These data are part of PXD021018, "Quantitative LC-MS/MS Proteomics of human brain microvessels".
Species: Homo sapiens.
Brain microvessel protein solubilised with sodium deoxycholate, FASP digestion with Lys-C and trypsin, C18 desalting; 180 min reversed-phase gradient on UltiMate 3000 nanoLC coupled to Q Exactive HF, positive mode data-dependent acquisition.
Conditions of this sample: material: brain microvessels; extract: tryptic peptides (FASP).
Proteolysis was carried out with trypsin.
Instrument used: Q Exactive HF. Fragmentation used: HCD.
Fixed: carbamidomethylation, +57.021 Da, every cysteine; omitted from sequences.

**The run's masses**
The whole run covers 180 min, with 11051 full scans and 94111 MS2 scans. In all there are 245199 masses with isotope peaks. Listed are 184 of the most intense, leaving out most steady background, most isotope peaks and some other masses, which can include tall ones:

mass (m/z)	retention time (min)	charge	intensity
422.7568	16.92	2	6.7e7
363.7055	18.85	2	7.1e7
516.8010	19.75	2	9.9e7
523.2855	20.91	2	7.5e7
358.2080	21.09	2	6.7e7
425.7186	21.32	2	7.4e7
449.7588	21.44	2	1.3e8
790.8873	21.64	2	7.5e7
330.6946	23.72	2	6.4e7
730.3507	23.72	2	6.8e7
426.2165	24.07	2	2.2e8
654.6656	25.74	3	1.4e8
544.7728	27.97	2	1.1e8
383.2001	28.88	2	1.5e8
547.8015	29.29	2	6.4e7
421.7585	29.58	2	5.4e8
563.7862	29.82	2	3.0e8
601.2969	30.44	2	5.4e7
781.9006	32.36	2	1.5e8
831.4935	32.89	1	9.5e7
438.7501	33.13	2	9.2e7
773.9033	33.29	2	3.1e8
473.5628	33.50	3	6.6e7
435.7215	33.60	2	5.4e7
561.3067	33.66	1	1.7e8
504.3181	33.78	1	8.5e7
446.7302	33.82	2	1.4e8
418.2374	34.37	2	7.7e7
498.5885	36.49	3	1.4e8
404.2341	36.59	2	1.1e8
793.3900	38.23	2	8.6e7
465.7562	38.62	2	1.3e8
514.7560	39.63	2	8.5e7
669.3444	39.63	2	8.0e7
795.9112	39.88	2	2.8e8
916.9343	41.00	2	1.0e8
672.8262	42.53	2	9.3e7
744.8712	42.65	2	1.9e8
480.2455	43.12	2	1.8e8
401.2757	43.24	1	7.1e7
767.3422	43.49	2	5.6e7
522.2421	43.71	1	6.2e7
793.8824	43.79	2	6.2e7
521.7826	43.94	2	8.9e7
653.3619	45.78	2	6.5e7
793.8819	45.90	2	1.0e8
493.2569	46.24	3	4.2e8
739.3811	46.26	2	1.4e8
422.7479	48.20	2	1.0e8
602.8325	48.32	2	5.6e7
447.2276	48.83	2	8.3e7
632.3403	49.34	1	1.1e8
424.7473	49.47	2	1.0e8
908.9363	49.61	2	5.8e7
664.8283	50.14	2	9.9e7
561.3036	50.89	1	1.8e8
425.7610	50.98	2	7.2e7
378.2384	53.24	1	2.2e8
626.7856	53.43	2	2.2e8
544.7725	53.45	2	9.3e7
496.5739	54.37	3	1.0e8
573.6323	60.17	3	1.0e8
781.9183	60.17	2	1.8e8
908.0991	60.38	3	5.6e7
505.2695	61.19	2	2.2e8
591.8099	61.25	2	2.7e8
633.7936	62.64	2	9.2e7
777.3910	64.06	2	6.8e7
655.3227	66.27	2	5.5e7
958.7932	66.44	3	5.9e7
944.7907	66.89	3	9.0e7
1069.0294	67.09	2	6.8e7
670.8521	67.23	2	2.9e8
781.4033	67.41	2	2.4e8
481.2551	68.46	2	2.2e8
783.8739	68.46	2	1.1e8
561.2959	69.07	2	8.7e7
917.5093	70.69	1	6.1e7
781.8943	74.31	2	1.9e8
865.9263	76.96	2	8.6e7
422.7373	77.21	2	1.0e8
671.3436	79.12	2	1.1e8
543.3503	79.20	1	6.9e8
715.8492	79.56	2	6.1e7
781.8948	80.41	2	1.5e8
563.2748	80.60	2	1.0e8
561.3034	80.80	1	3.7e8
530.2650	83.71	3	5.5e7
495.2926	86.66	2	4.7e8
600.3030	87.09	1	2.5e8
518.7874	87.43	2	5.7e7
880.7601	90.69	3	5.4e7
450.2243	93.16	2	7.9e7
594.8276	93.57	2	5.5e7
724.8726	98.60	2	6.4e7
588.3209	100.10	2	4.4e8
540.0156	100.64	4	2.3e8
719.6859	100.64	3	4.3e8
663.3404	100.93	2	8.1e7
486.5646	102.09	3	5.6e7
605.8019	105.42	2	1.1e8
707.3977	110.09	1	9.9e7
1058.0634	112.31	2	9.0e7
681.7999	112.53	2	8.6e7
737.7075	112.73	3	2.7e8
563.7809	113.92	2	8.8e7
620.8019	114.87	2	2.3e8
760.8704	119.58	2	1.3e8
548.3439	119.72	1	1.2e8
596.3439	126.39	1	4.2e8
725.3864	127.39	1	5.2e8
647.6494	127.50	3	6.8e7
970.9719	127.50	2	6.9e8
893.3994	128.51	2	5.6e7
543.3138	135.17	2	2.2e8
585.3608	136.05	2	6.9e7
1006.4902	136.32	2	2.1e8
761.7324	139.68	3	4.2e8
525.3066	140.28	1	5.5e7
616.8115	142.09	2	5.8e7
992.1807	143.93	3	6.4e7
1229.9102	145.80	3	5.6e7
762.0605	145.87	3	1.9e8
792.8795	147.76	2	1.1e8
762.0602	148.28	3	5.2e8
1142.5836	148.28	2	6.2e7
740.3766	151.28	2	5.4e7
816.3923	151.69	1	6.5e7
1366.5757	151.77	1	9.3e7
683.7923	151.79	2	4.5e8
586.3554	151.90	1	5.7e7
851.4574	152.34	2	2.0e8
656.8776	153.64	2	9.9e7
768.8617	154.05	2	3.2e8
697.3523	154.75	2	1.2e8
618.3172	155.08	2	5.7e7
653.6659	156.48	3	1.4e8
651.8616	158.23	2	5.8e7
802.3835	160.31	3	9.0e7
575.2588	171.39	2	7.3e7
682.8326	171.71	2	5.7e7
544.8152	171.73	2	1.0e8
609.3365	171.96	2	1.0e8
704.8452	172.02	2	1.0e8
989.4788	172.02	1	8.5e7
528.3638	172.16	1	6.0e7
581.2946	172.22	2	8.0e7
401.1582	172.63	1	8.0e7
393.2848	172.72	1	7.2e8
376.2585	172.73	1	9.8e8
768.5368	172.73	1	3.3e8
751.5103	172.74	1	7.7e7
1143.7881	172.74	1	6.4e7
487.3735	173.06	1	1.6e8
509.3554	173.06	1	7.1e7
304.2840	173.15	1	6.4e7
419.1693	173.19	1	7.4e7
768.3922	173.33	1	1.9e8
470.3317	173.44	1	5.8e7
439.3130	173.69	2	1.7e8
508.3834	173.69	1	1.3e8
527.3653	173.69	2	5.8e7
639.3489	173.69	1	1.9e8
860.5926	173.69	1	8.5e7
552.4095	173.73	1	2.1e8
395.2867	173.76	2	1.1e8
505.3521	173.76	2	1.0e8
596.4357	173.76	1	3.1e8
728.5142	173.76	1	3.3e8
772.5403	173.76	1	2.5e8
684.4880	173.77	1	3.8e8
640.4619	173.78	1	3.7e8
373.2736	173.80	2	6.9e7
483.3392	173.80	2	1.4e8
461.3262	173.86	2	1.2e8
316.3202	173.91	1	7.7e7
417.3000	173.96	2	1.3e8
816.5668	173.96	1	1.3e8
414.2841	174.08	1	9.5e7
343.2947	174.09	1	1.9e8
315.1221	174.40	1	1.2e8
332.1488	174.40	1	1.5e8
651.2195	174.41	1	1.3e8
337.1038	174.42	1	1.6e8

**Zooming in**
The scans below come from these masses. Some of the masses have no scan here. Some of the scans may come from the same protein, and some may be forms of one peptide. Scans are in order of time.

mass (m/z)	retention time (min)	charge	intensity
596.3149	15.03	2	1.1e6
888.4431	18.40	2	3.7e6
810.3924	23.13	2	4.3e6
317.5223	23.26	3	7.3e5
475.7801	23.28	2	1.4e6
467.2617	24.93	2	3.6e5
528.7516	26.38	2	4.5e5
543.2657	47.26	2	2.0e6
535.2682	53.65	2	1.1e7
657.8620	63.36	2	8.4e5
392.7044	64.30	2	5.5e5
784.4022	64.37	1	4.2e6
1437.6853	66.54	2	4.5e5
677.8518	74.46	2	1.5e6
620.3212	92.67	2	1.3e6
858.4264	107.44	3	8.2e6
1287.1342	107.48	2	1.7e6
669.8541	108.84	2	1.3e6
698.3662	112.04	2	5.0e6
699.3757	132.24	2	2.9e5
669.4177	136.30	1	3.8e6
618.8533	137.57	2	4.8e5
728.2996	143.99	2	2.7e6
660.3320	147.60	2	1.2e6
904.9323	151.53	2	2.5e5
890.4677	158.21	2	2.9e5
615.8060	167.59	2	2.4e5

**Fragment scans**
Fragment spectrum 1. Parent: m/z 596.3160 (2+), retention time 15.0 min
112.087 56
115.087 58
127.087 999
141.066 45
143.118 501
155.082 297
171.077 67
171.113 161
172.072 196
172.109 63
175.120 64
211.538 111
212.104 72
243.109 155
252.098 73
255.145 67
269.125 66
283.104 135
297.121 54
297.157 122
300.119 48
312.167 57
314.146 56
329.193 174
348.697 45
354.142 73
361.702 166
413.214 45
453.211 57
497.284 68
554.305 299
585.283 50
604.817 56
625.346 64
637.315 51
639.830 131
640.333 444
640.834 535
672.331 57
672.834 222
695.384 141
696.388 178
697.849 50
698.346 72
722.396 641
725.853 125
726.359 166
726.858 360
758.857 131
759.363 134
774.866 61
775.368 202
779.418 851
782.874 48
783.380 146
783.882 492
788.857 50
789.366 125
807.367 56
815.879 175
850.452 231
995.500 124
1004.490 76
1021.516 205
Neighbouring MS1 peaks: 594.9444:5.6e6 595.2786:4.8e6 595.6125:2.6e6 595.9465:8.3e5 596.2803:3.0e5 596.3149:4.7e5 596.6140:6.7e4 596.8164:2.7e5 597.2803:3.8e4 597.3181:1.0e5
Top candidate: AVGNAGPAGPAGPR
How sure: 0.99
Protein: Collagen alpha-2(I) chain (COL1A2, P08123)
Assigned peaks: 112.09 immonium R-17, 143.12 a2, 171.11 b2, 175.12 y1, 243.11 internal GNA, 255.15 y2-17, 297.16 internal AGPA, 312.17 y3-17, 329.19 y3, 361.70 y8^2, 413.21 b5, 453.21 b6-17, 497.28 y5, 554.31 y6, 625.35 y7, 722.40 y8, 775.37 b10-17, 779.42 y9, 850.45 y10, 1004.49 y12-17, 1021.52 y12

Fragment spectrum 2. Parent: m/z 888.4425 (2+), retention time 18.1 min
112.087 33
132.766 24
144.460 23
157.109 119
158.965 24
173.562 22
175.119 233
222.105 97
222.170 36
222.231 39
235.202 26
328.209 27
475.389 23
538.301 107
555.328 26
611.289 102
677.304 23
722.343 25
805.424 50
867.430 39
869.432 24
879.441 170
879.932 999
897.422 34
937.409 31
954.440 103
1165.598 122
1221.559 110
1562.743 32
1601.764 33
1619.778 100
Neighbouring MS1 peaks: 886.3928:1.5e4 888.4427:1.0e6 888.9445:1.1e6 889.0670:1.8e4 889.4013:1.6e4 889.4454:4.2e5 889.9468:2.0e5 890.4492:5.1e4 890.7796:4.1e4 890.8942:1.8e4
Top candidate: RGPNGEAGSAGPP(+15.99)GPP(+15.99)GLR
How sure: 0.35
Protein: Collagen alpha-2(I) chain (COL1A2, P08123), if the peptide is right
Assigned peaks: 112.09 immonium R-17, 157.11 y1-18, 175.12 y1, 538.30 y5-17, 555.33 y5, 611.29 b6, 805.42 y8-17, 879.44 prec-18^2, 879.93 prec-17^2, 897.42 b10, 937.41 b11-17, 954.44 b11, 1165.60 y13, 1221.56 b14, 1562.74 y17, 1601.76 b18, 1619.78 y18

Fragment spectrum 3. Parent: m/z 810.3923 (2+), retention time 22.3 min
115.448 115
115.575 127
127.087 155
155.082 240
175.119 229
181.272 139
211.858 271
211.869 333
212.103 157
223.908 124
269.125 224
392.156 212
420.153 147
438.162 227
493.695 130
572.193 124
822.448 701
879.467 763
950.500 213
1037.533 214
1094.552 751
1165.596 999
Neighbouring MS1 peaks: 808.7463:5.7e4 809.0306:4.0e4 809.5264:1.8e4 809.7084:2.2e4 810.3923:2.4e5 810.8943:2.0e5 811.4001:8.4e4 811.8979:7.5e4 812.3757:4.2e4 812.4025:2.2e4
Top candidate: GPNGEAGSAGPP(+15.99)GPP(+15.99)GLR
How sure: 0.60
Protein: Collagen alpha-2(I) chain (COL1A2, P08123), if the peptide is right
Assigned peaks: 127.09 a2, 155.08 b2, 175.12 y1, 212.10 internal PN, 269.13 b3, 438.16 b5-17, 822.45 y8, 879.47 y9, 950.50 y10, 1037.53 y11, 1094.55 y12, 1165.60 y13

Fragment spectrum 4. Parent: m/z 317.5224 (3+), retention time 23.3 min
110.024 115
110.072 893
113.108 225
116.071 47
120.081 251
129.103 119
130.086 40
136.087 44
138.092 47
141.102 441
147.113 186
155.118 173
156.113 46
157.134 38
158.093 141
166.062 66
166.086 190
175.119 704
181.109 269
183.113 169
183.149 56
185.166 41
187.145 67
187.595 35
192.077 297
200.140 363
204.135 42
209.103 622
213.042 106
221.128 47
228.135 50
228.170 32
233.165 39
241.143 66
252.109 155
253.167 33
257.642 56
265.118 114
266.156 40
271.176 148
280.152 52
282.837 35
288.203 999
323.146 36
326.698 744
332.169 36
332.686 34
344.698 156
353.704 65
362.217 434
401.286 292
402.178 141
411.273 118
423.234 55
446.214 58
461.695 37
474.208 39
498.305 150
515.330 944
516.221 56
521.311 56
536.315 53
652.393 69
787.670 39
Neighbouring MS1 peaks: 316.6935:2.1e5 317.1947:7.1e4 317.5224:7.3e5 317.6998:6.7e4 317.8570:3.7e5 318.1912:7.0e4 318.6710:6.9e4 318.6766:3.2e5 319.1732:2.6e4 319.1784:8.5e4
Top candidate: NLAHNILR
How sure: 0.99
Protein: Prolargin (PRELP, P51888)
Assigned peaks: 110.07 immonium H, 158.09 y1-17, 175.12 y1, 181.11 internal AH-28, 200.14 a2, 209.10 internal AH, 228.14 b2, 252.11 internal HN, 271.18 a3, 288.20 y2, 323.15 internal AHN, 326.70 y5^2, 353.70 y6-17^2, 362.22 y6^2, 401.29 y3, 498.31 y4-17, 515.33 y4, 652.39 y5

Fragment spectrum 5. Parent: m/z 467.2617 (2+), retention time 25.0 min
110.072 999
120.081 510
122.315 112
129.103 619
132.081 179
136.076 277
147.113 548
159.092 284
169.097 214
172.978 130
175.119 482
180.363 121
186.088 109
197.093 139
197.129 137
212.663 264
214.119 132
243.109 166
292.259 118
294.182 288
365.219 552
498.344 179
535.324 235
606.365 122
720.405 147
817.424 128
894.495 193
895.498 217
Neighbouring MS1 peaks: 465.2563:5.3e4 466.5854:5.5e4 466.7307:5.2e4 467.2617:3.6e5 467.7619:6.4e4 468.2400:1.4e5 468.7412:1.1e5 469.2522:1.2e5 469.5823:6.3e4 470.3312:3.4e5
Top candidate: VNNAGIAFK
How sure: 0.99
Protein: Carbonyl reductase [NADPH] 1 (CBR1, P16152)
Assigned peaks: 120.08 immonium F, 129.10 y1-18, 147.11 y1, 197.09 b2-17, 214.12 b2, 243.11 internal NAG, 294.18 y2, 365.22 y3, 535.32 y5, 606.37 y6, 720.41 y7, 817.42 y8-17

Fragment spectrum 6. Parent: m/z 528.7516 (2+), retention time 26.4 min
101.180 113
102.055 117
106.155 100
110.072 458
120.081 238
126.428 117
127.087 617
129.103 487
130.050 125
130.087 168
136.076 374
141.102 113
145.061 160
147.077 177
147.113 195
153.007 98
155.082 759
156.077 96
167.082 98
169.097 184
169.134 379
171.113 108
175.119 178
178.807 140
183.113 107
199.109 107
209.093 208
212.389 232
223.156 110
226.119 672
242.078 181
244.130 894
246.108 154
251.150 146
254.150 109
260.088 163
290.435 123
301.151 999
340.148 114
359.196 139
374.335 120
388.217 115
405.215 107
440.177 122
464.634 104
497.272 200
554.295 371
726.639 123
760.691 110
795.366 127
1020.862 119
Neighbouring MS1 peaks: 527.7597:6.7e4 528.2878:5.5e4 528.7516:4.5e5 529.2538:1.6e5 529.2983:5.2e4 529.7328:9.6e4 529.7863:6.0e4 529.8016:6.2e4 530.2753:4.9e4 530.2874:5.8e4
Top candidate: GSDGSVGPVGPAG
How sure: 0.99
Protein: Collagen alpha-2(I) chain (COL1A2, P08123)
Assigned peaks: 145.06 b2, 147.08 y2, 226.12 y3-18, 242.08 b3-18, 244.13 y3, 254.15 internal VGP, 260.09 b3, 301.15 y4, 497.27 y6, 554.30 y7, 795.37 b10-18

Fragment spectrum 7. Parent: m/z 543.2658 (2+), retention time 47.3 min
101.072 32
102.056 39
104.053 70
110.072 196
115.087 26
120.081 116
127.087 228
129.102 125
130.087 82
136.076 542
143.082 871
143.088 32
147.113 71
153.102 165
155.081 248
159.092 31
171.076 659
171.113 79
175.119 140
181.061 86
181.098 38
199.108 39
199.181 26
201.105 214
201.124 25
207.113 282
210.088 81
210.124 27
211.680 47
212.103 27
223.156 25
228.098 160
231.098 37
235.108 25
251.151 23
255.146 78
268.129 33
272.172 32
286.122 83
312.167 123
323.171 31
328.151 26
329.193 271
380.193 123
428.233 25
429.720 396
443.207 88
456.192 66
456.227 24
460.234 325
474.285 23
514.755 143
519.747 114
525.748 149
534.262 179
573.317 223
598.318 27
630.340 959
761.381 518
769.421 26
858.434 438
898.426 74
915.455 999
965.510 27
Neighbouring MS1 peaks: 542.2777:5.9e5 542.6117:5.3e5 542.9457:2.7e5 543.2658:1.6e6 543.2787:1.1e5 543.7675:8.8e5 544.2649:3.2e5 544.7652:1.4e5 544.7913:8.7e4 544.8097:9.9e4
Top candidate: GP(+15.99)GPMGLMGPR
How sure: 0.99
Protein: Collagen alpha-2(I) chain (COL1A2, P08123)
Assigned peaks: 104.05 immonium M, 127.09 internal GP-28, 143.08 a2, 155.08 internal GP, 171.08 b2, 171.11 internal GL, 175.12 y1, 210.09 b3-18, 228.10 b3, 255.15 y2-17, 268.13 internal P(+15.99)GP, 272.17 y2, 286.12 internal GPM, 312.17 y3-17, 329.19 y3, 429.72 y8^2, 443.21 y4-17, 456.19 b5, 460.23 y4, 514.76 y10^2, 534.26 prec-18^2, 573.32 y5, 630.34 y6, 761.38 y7, 858.43 y8, 898.43 y9-17, 915.46 y9

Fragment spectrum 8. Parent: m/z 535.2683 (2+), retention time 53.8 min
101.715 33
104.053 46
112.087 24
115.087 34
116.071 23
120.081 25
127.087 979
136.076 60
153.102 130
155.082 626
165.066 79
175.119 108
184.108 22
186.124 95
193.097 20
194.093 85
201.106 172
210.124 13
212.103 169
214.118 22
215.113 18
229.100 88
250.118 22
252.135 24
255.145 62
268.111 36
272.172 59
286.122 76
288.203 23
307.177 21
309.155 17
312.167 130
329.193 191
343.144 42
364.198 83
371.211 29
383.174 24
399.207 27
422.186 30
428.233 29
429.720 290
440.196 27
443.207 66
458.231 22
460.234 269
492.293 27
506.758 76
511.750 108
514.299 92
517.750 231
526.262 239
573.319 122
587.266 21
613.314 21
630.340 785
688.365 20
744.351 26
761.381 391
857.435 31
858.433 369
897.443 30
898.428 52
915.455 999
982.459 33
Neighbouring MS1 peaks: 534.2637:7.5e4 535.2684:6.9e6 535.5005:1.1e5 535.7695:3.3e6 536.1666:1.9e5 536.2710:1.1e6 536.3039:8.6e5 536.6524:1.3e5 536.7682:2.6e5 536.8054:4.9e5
Compared with scan 7, the neutral mass is about 16.00 Da lighter. The peaks in common include that scan's y3, y4, y5, y6, y7, y8, y8^2 and y9. Shifted by that mass, divided by the ion's charge: scan 7's b2 to 155.08, b3 to 212.10, b5 to 440.20, y10^2 to 506.76.
Top candidate: GPGPMGLMGPR
How sure: 0.99
Protein: Collagen alpha-2(I) chain (COL1A2, P08123)
Assigned peaks: 104.05 immonium M, 112.09 immonium R-17, 127.09 a2, 155.08 b2, 175.12 y1, 184.11 a3, 194.09 b3-18, 201.11 internal PM-28, 212.10 b3, 229.10 internal PM, 252.14 internal PGP, 255.15 y2-17, 272.17 y2, 286.12 internal GPM, 309.16 b4, 312.17 y3-17, 329.19 y3, 343.14 internal GPMG, 383.17 internal PGPM, 399.21 internal PMGL, 422.19 b5-18, 429.72 y8^2, 440.20 b5, 443.21 y4-17, 458.23 y9^2, 460.23 y4, 506.76 y10^2, 526.26 prec-18^2, 573.32 y5, 587.27 internal PMGLMG, 613.31 y6-17, 630.34 y6, 744.35 y7-17, 761.38 y7, 858.43 y8, 898.43 y9-17, 915.46 y9

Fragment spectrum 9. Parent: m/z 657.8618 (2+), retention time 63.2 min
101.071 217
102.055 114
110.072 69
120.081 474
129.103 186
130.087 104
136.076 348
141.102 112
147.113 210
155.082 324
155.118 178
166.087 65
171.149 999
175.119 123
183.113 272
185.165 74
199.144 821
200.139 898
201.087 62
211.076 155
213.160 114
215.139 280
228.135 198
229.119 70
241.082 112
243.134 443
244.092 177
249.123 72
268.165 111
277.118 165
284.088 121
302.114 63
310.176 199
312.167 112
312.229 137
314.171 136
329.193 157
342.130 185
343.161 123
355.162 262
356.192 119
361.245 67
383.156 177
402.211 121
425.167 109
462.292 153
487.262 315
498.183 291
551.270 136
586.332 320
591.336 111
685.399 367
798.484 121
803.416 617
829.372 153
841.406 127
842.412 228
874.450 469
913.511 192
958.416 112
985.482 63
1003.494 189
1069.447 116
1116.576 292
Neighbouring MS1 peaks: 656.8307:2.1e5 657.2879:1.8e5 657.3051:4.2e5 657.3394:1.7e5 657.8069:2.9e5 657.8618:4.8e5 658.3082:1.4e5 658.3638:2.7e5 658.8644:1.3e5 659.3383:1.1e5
Top candidate: VVLEAPDETTLK
How sure: 0.99
Protein: Putative peptidyl-tRNA hydrolase PTRHD1 (PTRHD1, Q6GMV3)
Assigned peaks: 102.06 immonium E, 129.10 y1-18, 130.09 y1-17, 147.11 y1, 171.15 a2, 199.14 b2, 312.23 b3, 314.17 internal LEA, 342.13 internal PDE, 361.25 y3, 402.21 y7^2, 462.29 y4, 591.34 y5, 803.42 y7, 874.45 y8, 985.48 y9-18, 1003.49 y9, 1116.58 y10

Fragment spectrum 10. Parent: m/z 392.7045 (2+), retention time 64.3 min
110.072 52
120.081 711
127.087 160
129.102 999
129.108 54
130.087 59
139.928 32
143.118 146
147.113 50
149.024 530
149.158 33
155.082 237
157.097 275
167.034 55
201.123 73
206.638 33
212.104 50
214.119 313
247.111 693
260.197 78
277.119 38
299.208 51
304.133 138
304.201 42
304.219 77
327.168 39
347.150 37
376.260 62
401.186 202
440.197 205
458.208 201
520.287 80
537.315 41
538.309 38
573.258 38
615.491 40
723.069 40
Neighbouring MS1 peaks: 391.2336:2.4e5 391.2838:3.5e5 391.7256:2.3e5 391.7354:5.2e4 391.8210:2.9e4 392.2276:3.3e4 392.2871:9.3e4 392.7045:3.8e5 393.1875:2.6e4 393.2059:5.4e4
Top candidate: GVGLGPGPM
How sure: 0.99
Protein: Collagen alpha-2(I) chain (COL1A2, P08123)
Assigned peaks: 127.09 internal GP-28, 129.10 a2, 155.08 internal GP, 157.10 b2, 212.10 internal GPG, 214.12 b3, 247.11 y2, 304.13 y3, 401.19 y4, 458.21 y5, 520.29 b7-18

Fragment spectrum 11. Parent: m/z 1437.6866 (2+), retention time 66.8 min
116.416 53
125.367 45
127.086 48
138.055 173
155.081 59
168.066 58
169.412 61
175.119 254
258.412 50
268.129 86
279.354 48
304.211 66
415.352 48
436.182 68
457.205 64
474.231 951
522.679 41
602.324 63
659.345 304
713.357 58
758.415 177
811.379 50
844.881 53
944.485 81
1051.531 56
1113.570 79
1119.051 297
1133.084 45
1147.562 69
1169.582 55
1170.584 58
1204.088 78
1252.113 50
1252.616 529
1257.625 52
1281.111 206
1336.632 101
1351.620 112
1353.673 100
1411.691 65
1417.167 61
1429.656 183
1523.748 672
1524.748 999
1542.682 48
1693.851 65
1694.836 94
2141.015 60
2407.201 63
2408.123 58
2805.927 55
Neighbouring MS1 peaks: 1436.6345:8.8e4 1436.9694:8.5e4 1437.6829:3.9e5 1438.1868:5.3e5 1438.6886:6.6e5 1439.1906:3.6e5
Top candidate: GEQGPP(+15.99)GPP(+15.99)GFQGLP(+15.99)GPSGPAGEVGKP(+15.99)GER
How sure: 0.30
Protein: Collagen alpha-2(I) chain (COL1A2, P08123), if the peptide is right
Assigned peaks: 127.09 internal GP-28, 155.08 internal GP, 175.12 y1, 268.13 internal GPP(+15.99), 457.21 y4-17, 474.23 y4, 602.32 y5, 659.35 y6, 758.42 y7, 944.49 y9, 1169.58 y12, 1170.58 y12 isotope, 1252.11 y26^2, 1336.63 y14-17, 1351.62 b14, 1353.67 y14, 1523.75 y16, 1524.75 y16 isotope, 1693.85 y18

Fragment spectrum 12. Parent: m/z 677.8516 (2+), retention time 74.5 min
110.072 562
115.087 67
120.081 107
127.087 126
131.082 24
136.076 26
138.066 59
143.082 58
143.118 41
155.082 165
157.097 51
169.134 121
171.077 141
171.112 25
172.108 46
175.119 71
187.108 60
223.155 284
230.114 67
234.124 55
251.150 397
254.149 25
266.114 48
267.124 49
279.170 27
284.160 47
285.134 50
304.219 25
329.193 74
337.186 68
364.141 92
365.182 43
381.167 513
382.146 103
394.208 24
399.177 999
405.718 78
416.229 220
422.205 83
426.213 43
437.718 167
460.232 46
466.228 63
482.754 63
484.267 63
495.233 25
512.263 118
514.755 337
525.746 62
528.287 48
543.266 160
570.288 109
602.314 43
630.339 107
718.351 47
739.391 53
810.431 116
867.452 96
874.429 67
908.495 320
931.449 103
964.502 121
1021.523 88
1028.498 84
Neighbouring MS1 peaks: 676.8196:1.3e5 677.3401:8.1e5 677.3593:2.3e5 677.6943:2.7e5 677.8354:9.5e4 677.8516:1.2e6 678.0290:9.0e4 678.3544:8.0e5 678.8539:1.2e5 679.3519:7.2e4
Relative to scan 7, this peptide measures about 269.17 Da heavier. Recurring here: scan 7's y1, y3, y4, y6 and y10^2.
Top candidate: VGLGPGPM(+15.99)GLMGPR
How sure: 0.80
Runners-up: VGLGPGP(+15.99)MGLMGPR, probability 0.15
The peaks do not settle the modification site.
Protein: Collagen alpha-2(I) chain (COL1A2, P08123)
Assigned peaks under the best match: 157.10 b2, 175.12 y1, 329.19 y3, 405.72 y8-64^2, 437.72 y8^2, 460.23 y4, 466.23 y9^2, 482.75 y10-64^2, 514.76 y10^2, 543.27 y11^2, 630.34 y6, 810.43 y8-64, 867.45 y9-64, 874.43 y8, 931.45 y9, 964.50 y10-64, 1021.52 y11-64, 1028.50 y10

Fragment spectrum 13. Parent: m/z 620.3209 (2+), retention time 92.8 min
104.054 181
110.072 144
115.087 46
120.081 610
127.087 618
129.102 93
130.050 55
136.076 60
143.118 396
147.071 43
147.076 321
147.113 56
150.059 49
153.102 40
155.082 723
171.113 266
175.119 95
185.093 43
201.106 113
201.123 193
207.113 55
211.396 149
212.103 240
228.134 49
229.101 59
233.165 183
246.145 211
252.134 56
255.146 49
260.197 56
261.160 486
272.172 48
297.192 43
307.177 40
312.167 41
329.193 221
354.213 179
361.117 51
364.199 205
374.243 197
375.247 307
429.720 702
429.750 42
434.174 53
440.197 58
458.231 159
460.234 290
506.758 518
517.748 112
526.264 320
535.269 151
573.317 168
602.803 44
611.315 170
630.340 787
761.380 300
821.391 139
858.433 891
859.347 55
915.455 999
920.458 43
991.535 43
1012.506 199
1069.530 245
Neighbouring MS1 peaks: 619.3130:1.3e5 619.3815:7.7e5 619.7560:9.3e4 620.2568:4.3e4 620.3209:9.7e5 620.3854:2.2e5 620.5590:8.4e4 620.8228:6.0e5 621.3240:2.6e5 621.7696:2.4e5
Against scan 8, the neutral mass is about 170.11 Da heavier. Shared peaks include that scan's y5, y6, y7, y8, y8^2, y9, y9^2 and y10^2.
Top candidate: GLGPGPMGLMGPR
How sure: 0.99
Protein: Collagen alpha-2(I) chain (COL1A2, P08123)
Assigned peaks: 104.05 immonium M, 127.09 internal GP-28, 143.12 a2, 153.10 b2-18, 155.08 internal GP, 171.11 b2, 175.12 y1, 201.11 internal PM-28, 212.10 internal GPG, 228.13 b3, 229.10 internal PM, 252.13 internal PGP, 255.15 y2-17, 272.17 y2, 307.18 b4-18, 312.17 y3-17, 329.19 y3, 364.20 b5-18, 429.72 y8^2, 440.20 internal PGPMG, 458.23 y9^2, 460.23 y4, 506.76 y10^2, 535.27 y11^2, 573.32 y5, 611.32 prec-18^2, 630.34 y6, 761.38 y7, 858.43 y8, 915.46 y9, 1012.51 y10, 1069.53 y11

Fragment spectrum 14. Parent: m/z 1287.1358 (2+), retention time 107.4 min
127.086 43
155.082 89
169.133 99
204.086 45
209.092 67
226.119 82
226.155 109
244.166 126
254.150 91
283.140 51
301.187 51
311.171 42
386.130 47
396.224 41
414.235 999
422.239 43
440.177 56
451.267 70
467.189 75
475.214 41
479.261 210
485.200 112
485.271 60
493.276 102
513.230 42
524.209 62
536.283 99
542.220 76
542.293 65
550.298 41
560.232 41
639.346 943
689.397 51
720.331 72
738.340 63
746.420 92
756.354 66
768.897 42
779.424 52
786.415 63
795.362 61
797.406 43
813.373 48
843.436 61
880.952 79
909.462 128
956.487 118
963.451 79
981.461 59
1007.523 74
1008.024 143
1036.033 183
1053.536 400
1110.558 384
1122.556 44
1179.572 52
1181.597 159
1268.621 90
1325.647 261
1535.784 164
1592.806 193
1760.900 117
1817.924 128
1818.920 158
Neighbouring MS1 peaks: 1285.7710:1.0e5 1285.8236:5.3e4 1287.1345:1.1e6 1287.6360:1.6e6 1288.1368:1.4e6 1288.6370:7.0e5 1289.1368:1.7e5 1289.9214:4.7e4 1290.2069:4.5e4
Top candidate: GSDGSVGPVGPAGPIGSAGPP(+15.99)GFPGAP(+15.99)GPK
How sure: 0.90
Protein: Collagen alpha-2(I) chain (COL1A2, P08123)
Assigned peaks: 127.09 internal GP-28, 155.08 internal GP, 226.12 internal GPA, 226.16 y2-18, 244.17 y2, 254.15 internal VGP, 283.14 internal GPAG, 301.19 y3, 311.17 internal GPVG, 386.13 b5-18, 396.22 y4-18, 414.24 y4, 422.24 internal PVGPA, 479.26 internal PVGPAG, 485.20 b6-18, 485.27 y5, 493.28 internal PAGPIG, 542.22 b7-18, 542.29 y6, 560.23 b7, 639.35 y7, 738.34 b9-18, 756.35 b9, 786.42 y8, 795.36 b10-18, 813.37 b10, 843.44 y9, 880.95 y20^2, 909.46 y21^2, 956.49 y10, 963.45 b12-18, 981.46 b12, 1007.52 y23^2, 1008.02 y23^2 isotope, 1036.03 y24^2, 1053.54 y11, 1110.56 y12, 1181.60 y13, 1268.62 y14, 1325.65 y15, 1535.78 y17, 1592.81 y18, 1760.90 y20, 1817.92 y21, 1818.92 y21 isotope

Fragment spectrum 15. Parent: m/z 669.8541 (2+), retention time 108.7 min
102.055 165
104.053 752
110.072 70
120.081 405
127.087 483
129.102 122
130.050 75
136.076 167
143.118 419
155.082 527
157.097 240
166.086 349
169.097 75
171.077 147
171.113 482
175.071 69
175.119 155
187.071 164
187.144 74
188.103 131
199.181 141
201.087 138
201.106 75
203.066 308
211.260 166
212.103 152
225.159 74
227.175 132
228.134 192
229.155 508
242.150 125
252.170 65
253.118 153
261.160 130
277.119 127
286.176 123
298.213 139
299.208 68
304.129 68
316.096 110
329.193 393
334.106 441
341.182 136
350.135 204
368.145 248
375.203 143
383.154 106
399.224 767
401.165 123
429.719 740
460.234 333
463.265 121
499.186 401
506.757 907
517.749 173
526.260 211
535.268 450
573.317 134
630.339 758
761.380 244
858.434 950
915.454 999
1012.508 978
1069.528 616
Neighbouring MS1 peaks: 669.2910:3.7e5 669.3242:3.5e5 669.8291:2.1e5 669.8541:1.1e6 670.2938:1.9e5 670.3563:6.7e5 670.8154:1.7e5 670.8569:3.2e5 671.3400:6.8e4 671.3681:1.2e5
Against scan 13, the neutral mass is about 99.07 Da heavier. Recurring here: scan 13's y7, y8, y8^2, y9, y10, y10^2, y11 and y11^2.
Top candidate: VGLGPGPMGLMGPR
How sure: 0.99
Protein: Collagen alpha-2(I) chain (COL1A2, P08123)
Assigned peaks: 104.05 immonium M, 127.09 internal GP-28, 129.10 a2, 143.12 internal GL-28, 155.08 internal GP, 157.10 b2, 171.11 internal GL, 175.12 y1, 212.10 internal GPG, 228.13 internal GLG, 252.17 b3-18, 329.19 y3, 429.72 y8^2, 460.23 y4, 463.27 b6-18, 506.76 y10^2, 535.27 y11^2, 573.32 y5, 630.34 y6, 761.38 y7, 858.43 y8, 915.45 y9, 1012.51 y10, 1069.53 y11

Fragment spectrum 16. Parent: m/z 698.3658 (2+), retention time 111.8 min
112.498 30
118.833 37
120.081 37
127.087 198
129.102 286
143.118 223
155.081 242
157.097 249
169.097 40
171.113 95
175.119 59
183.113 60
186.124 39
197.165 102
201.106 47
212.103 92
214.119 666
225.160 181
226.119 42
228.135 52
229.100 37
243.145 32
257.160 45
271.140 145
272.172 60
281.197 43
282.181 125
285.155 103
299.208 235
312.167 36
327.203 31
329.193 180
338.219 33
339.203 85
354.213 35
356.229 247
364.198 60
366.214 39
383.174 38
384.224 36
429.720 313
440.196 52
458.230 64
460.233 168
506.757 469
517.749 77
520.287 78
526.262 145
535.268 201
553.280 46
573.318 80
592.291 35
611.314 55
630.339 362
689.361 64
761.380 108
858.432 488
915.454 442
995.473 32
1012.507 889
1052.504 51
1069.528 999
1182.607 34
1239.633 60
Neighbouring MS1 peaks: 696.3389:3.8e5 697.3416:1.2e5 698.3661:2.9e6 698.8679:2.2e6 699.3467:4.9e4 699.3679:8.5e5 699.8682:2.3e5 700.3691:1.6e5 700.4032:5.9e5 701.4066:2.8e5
Relative to scan 15, this peptide measures about 57.02 Da heavier. The peaks in common include scan 15's y7, y8, y8^2, y9, y10, y10^2, y11 and y11^2. Shifted by that mass: that scan's b2 to 214.12 (b3 here).
Top candidate: GVGLGPGPMGLMGPR
How sure: 0.99
Protein: Collagen alpha-2(I) chain (COL1A2, P08123)
Assigned peaks: 127.09 internal GP-28, 129.10 a2, 143.12 internal GL-28, 155.08 internal GP, 157.10 b2, 171.11 internal GL, 175.12 y1, 186.12 a3, 201.11 internal PM-28, 212.10 internal GPG, 214.12 b3, 228.14 internal GLG, 229.10 internal PM, 272.17 y2, 299.21 a4, 312.17 y3-17, 327.20 b4, 329.19 y3, 356.23 a5, 366.21 b5-18, 383.17 internal PGPM, 384.22 b5, 429.72 y8^2, 440.20 internal PGPMG, 458.23 y9^2, 460.23 y4, 506.76 y10^2, 520.29 b7-18, 535.27 y11^2, 553.28 internal PGPMGL, 573.32 y5, 630.34 y6, 689.36 prec-18^2, 761.38 y7, 858.43 y8, 915.45 y9, 995.47 y10-17, 1012.51 y10, 1052.50 y11-17, 1069.53 y11, 1182.61 y12, 1239.63 y13

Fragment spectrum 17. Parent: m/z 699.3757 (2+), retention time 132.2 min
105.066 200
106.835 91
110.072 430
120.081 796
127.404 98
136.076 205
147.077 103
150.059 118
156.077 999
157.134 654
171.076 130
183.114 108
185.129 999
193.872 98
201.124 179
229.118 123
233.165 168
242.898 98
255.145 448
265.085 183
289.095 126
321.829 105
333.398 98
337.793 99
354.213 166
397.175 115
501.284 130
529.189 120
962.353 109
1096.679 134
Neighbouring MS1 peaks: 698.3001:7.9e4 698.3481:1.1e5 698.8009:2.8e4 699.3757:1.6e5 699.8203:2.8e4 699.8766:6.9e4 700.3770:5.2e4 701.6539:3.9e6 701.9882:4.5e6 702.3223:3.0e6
Top candidate: IALGNEEGLFVVH
How sure: 0.85
Protein: Serine/threonine-protein kinase MRCK alpha (CDC42BPA, Q5VT25)
Assigned peaks: 110.07 immonium H, 120.08 immonium F, 156.08 y1, 157.13 a2, 185.13 b2, 255.15 y2, 354.21 y3, 501.28 y4

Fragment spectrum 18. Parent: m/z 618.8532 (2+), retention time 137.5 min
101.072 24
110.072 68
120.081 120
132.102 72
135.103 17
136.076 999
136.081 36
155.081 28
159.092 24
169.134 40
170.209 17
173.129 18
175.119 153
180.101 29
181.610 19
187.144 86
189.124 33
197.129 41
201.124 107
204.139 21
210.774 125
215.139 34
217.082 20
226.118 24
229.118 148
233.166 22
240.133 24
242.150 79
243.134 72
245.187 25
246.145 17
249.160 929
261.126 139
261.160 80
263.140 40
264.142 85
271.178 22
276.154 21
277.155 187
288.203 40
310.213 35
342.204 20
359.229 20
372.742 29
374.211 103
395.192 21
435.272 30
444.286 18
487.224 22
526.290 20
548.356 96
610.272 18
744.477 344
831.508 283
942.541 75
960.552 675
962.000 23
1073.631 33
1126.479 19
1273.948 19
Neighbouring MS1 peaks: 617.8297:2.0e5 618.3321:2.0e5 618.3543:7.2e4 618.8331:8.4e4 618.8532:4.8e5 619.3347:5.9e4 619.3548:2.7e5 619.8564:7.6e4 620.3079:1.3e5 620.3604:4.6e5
Top candidate: YIESPVLFLR
How sure: 0.99
Protein: Tubulin--tyrosine ligase-like protein 12 (TTLL12, Q14166)
Assigned peaks: 120.08 immonium F, 136.08 immonium Y, 169.13 internal PV-28, 175.12 y1, 197.13 internal PV, 215.14 internal IE-28, 217.08 internal ES, 233.17 internal LF-28, 243.13 internal IE, 249.16 a2, 261.16 internal LF, 271.18 y2-17, 277.16 b2, 288.20 y2, 310.21 internal PVL, 372.74 y6^2, 435.27 y3, 548.36 y4, 744.48 y6, 831.51 y7, 942.54 y8-18, 960.55 y8, 1073.63 y9

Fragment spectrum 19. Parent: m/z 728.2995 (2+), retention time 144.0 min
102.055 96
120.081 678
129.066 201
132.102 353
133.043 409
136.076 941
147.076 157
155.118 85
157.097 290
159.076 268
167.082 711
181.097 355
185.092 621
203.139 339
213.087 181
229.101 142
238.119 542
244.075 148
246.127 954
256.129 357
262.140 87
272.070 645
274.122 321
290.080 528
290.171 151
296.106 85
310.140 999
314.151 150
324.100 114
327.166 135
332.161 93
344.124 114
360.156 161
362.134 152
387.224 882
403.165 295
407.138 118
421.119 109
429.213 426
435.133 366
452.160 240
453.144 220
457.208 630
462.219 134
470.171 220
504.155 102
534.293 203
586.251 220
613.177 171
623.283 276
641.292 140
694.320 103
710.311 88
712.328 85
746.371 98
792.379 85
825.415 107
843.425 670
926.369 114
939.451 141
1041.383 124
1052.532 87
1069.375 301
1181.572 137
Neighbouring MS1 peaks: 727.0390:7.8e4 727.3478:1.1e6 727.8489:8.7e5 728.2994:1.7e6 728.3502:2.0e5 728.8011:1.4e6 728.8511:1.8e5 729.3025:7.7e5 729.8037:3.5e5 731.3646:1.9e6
Top candidate: ECYCPPDFPSAL
How sure: 0.99
Protein: Prolargin (PRELP, P51888)
Assigned peaks: 102.06 a1, 120.08 immonium F, 132.10 y1, 133.04 immonium C(cam), 136.08 immonium Y, 203.14 y2, 238.12 internal PSA-18, 256.13 internal PSA, 272.07 b2-18, 290.08 b2, 290.17 y3, 310.14 internal PPD, 314.15 internal FPS-18, 332.16 internal FPS, 360.16 internal PDF, 387.22 y4, 435.13 b3-18, 453.14 b3, 457.21 internal PPDF, 470.17 internal CPPD, 534.29 y5, 613.18 b4, 641.29 internal PPDFPS, 746.37 y7, 825.42 y8-18, 843.43 y8, 1041.38 a8, 1069.38 b8

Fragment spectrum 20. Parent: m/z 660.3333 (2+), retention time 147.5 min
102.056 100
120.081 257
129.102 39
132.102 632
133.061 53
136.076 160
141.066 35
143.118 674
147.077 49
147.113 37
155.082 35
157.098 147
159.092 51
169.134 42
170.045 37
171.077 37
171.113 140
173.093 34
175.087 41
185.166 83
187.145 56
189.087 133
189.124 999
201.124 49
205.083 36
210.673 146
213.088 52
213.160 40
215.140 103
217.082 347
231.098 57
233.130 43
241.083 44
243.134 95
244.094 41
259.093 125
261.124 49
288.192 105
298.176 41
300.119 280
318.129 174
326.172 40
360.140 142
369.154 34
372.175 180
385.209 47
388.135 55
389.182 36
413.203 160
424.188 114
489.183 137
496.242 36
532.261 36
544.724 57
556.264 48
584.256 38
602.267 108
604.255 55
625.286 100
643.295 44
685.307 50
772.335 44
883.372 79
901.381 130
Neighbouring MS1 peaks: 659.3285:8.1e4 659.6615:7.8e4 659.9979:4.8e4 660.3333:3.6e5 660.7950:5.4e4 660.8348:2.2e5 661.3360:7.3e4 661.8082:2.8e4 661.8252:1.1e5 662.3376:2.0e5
Top candidate: SETITEEELVGL
How sure: 0.99
Protein: Carbonyl reductase [NADPH] 1 (CBR1, P16152)
Assigned peaks: 102.06 immonium E, 129.10 internal VG-28, 132.10 y1, 157.10 internal VG, 171.11 y2-18, 185.17 internal LV-28, 187.15 internal TI-28, 189.09 a2, 189.12 y2, 213.09 internal ET-18, 213.16 internal LV, 215.14 internal TI, 217.08 b2, 231.10 internal ET, 241.08 internal EE-18, 243.13 internal EL, 259.09 internal EE, 288.19 y3, 300.12 b3-18, 318.13 b3, 360.14 internal TEE, 372.18 internal EEL, 388.14 internal EEE, 413.20 b4-18, 489.18 internal TEEE, 532.26 b5, 643.30 b6-18, 772.34 b7-18, 901.38 b8-18

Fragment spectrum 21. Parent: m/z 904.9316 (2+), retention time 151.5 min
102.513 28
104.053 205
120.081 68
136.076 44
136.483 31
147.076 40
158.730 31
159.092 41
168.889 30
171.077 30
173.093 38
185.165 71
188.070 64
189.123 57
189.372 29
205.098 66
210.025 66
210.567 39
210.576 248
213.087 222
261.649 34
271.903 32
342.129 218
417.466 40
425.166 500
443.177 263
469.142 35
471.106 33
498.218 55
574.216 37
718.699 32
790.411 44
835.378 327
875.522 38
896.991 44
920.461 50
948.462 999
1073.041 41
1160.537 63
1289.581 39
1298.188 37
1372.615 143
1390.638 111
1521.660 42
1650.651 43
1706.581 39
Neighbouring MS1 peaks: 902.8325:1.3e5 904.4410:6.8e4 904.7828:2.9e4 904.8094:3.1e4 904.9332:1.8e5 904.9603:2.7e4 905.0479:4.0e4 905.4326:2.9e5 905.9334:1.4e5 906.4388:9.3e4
Top candidate: RCFIEEIPDETMVIG
How sure: 0.99
Protein: Transmembrane emp24 domain-containing protein 4 (TMED4, Q7Z7H5)
Assigned peaks: 104.05 immonium M, 120.08 immonium F, 189.12 y2, 213.09 internal PD, 342.13 internal PDE, 443.18 internal PDET, 574.22 internal PDETM, 835.38 b6, 920.46 a7, 948.46 b7, 1160.54 b9, 1289.58 b10, 1372.62 b11-18, 1390.64 b11, 1521.66 b12

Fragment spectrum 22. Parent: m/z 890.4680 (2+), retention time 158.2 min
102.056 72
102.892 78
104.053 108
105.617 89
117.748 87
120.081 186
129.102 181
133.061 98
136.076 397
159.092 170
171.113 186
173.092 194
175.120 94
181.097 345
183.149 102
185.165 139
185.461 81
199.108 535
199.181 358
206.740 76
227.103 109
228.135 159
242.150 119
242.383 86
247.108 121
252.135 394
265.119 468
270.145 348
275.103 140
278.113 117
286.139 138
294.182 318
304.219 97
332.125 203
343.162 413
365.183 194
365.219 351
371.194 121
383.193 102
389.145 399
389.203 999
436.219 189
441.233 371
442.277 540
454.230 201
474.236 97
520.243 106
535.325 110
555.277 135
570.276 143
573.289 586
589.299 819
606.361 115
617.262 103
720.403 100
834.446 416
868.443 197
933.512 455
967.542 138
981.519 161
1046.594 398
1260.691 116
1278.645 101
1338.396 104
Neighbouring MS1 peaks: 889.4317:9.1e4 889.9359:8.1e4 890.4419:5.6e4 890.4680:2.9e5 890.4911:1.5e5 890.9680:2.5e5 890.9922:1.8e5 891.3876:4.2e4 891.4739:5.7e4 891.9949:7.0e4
Against scan 5, this peptide measures about 846.41 Da heavier. Recurring here: scan 5's y2, y3, y5, y6 and y7.
Top candidate: EYGGLDVLVNNAGIAFK
How sure: 0.99
Protein: Carbonyl reductase [NADPH] 1 (CBR1, P16152)
Assigned peaks: 102.06 a1, 120.08 immonium F, 129.10 y1-18, 136.08 immonium Y, 228.14 internal GGL, 242.15 internal AGI, 265.12 a2, 275.10 b2-18, 278.11 internal YGG, 286.14 internal GLD, 294.18 y2, 332.13 b3-18, 343.16 internal GGLD, 365.22 y3, 389.15 b4-18, 520.24 b5, 535.33 y5, 606.36 y6, 617.26 b6-18, 720.40 y7, 834.45 y8, 933.51 y9, 1046.59 y10, 1260.69 y12

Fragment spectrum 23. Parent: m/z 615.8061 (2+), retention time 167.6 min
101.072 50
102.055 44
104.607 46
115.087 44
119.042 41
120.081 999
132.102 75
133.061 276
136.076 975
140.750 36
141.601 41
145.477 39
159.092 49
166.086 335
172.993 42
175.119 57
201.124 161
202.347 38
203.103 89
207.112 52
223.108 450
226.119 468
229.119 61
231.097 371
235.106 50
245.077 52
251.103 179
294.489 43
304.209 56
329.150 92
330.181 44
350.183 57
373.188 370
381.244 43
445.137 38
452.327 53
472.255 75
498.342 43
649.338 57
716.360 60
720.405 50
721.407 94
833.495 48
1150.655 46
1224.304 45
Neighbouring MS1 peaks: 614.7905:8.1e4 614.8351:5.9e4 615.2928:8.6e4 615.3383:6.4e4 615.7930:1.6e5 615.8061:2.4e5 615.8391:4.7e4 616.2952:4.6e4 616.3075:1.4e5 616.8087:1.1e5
Top candidate: TELPQFVSYF
How sure: 0.65
Protein: Tubulin--tyrosine ligase-like protein 12 (TTLL12, Q14166), if the peptide is right
Assigned peaks: 101.07 immonium Q, 102.06 immonium E, 120.08 immonium F, 136.08 immonium Y, 166.09 y1, 203.10 a2, 223.11 internal SY-28, 226.12 internal PQ, 231.10 b2, 251.10 internal SY, 329.15 y2, 373.19 internal PQF, 472.26 internal PQFV, 716.36 b6

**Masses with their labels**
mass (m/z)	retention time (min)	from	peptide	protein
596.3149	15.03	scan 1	AVGNAGPAGPAGPR	COL1A2
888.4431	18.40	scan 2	RGPNGEAGSAGPP(+15.99)GPP(+15.99)GLR (only a guess)	COL1A2, if the peptide is right
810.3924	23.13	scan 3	GPNGEAGSAGPP(+15.99)GPP(+15.99)GLR (uncertain)	COL1A2, if the peptide is right
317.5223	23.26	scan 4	NLAHNILR	PRELP
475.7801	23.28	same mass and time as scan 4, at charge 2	NLAHNILR	PRELP
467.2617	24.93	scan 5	VNNAGIAFK	CBR1
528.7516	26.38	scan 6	GSDGSVGPVGPAG	COL1A2
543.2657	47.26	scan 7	GP(+15.99)GPMGLMGPR	COL1A2
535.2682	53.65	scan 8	GPGPMGLMGPR	COL1A2
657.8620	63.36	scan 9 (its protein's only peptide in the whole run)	VVLEAPDETTLK	PTRHD1 (rests on one peptide)
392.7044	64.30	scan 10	GVGLGPGPM	COL1A2
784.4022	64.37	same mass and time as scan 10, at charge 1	GVGLGPGPM	COL1A2
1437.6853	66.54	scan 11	GEQGPP(+15.99)GPP(+15.99)GFQGLP(+15.99)GPSGPAGEVGKP(+15.99)GER (only a guess)	COL1A2, if the peptide is right
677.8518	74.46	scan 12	VGLGPGPM(+15.99)GLMGPR (site uncertain)	COL1A2
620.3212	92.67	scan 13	GLGPGPMGLMGPR	COL1A2
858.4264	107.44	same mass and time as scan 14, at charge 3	GSDGSVGPVGPAGPIGSAGPP(+15.99)GFPGAP(+15.99)GPK	COL1A2
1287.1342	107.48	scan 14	GSDGSVGPVGPAGPIGSAGPP(+15.99)GFPGAP(+15.99)GPK	COL1A2
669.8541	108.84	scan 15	VGLGPGPMGLMGPR	COL1A2
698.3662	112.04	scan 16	GVGLGPGPMGLMGPR	COL1A2
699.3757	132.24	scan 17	IALGNEEGLFVVH	CDC42BPA
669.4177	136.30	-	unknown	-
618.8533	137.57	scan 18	YIESPVLFLR	TTLL12
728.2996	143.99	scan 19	ECYCPPDFPSAL	PRELP
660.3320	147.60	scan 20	SETITEEELVGL	CBR1
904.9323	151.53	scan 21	RCFIEEIPDETMVIG	TMED4
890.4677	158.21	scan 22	EYGGLDVLVNNAGIAFK	CBR1
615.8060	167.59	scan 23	TELPQFVSYF (uncertain)	TTLL12, if the peptide is right

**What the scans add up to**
- Scans 1, 6, 7, 8, 10, 12, 13, 14, 15 and 16: 8 peptides of Collagen alpha-2(I) chain (COL1A2, P08123). These scans cover residues 85-99, 235-264 and 269-282 of its 1366 residues. Scans 2, 3 and 11 may belong here too.
- Scans 4 and 19: 2 peptides of Prolargin (PRELP, P51888). These scans cover residues 76-87 and 227-234 of its 382 residues.
- Scans 5, 20 and 22: 3 peptides of Carbonyl reductase [NADPH] 1 (CBR1, P16152). These scans cover residues 80-96 and 160-171 of its 277 residues.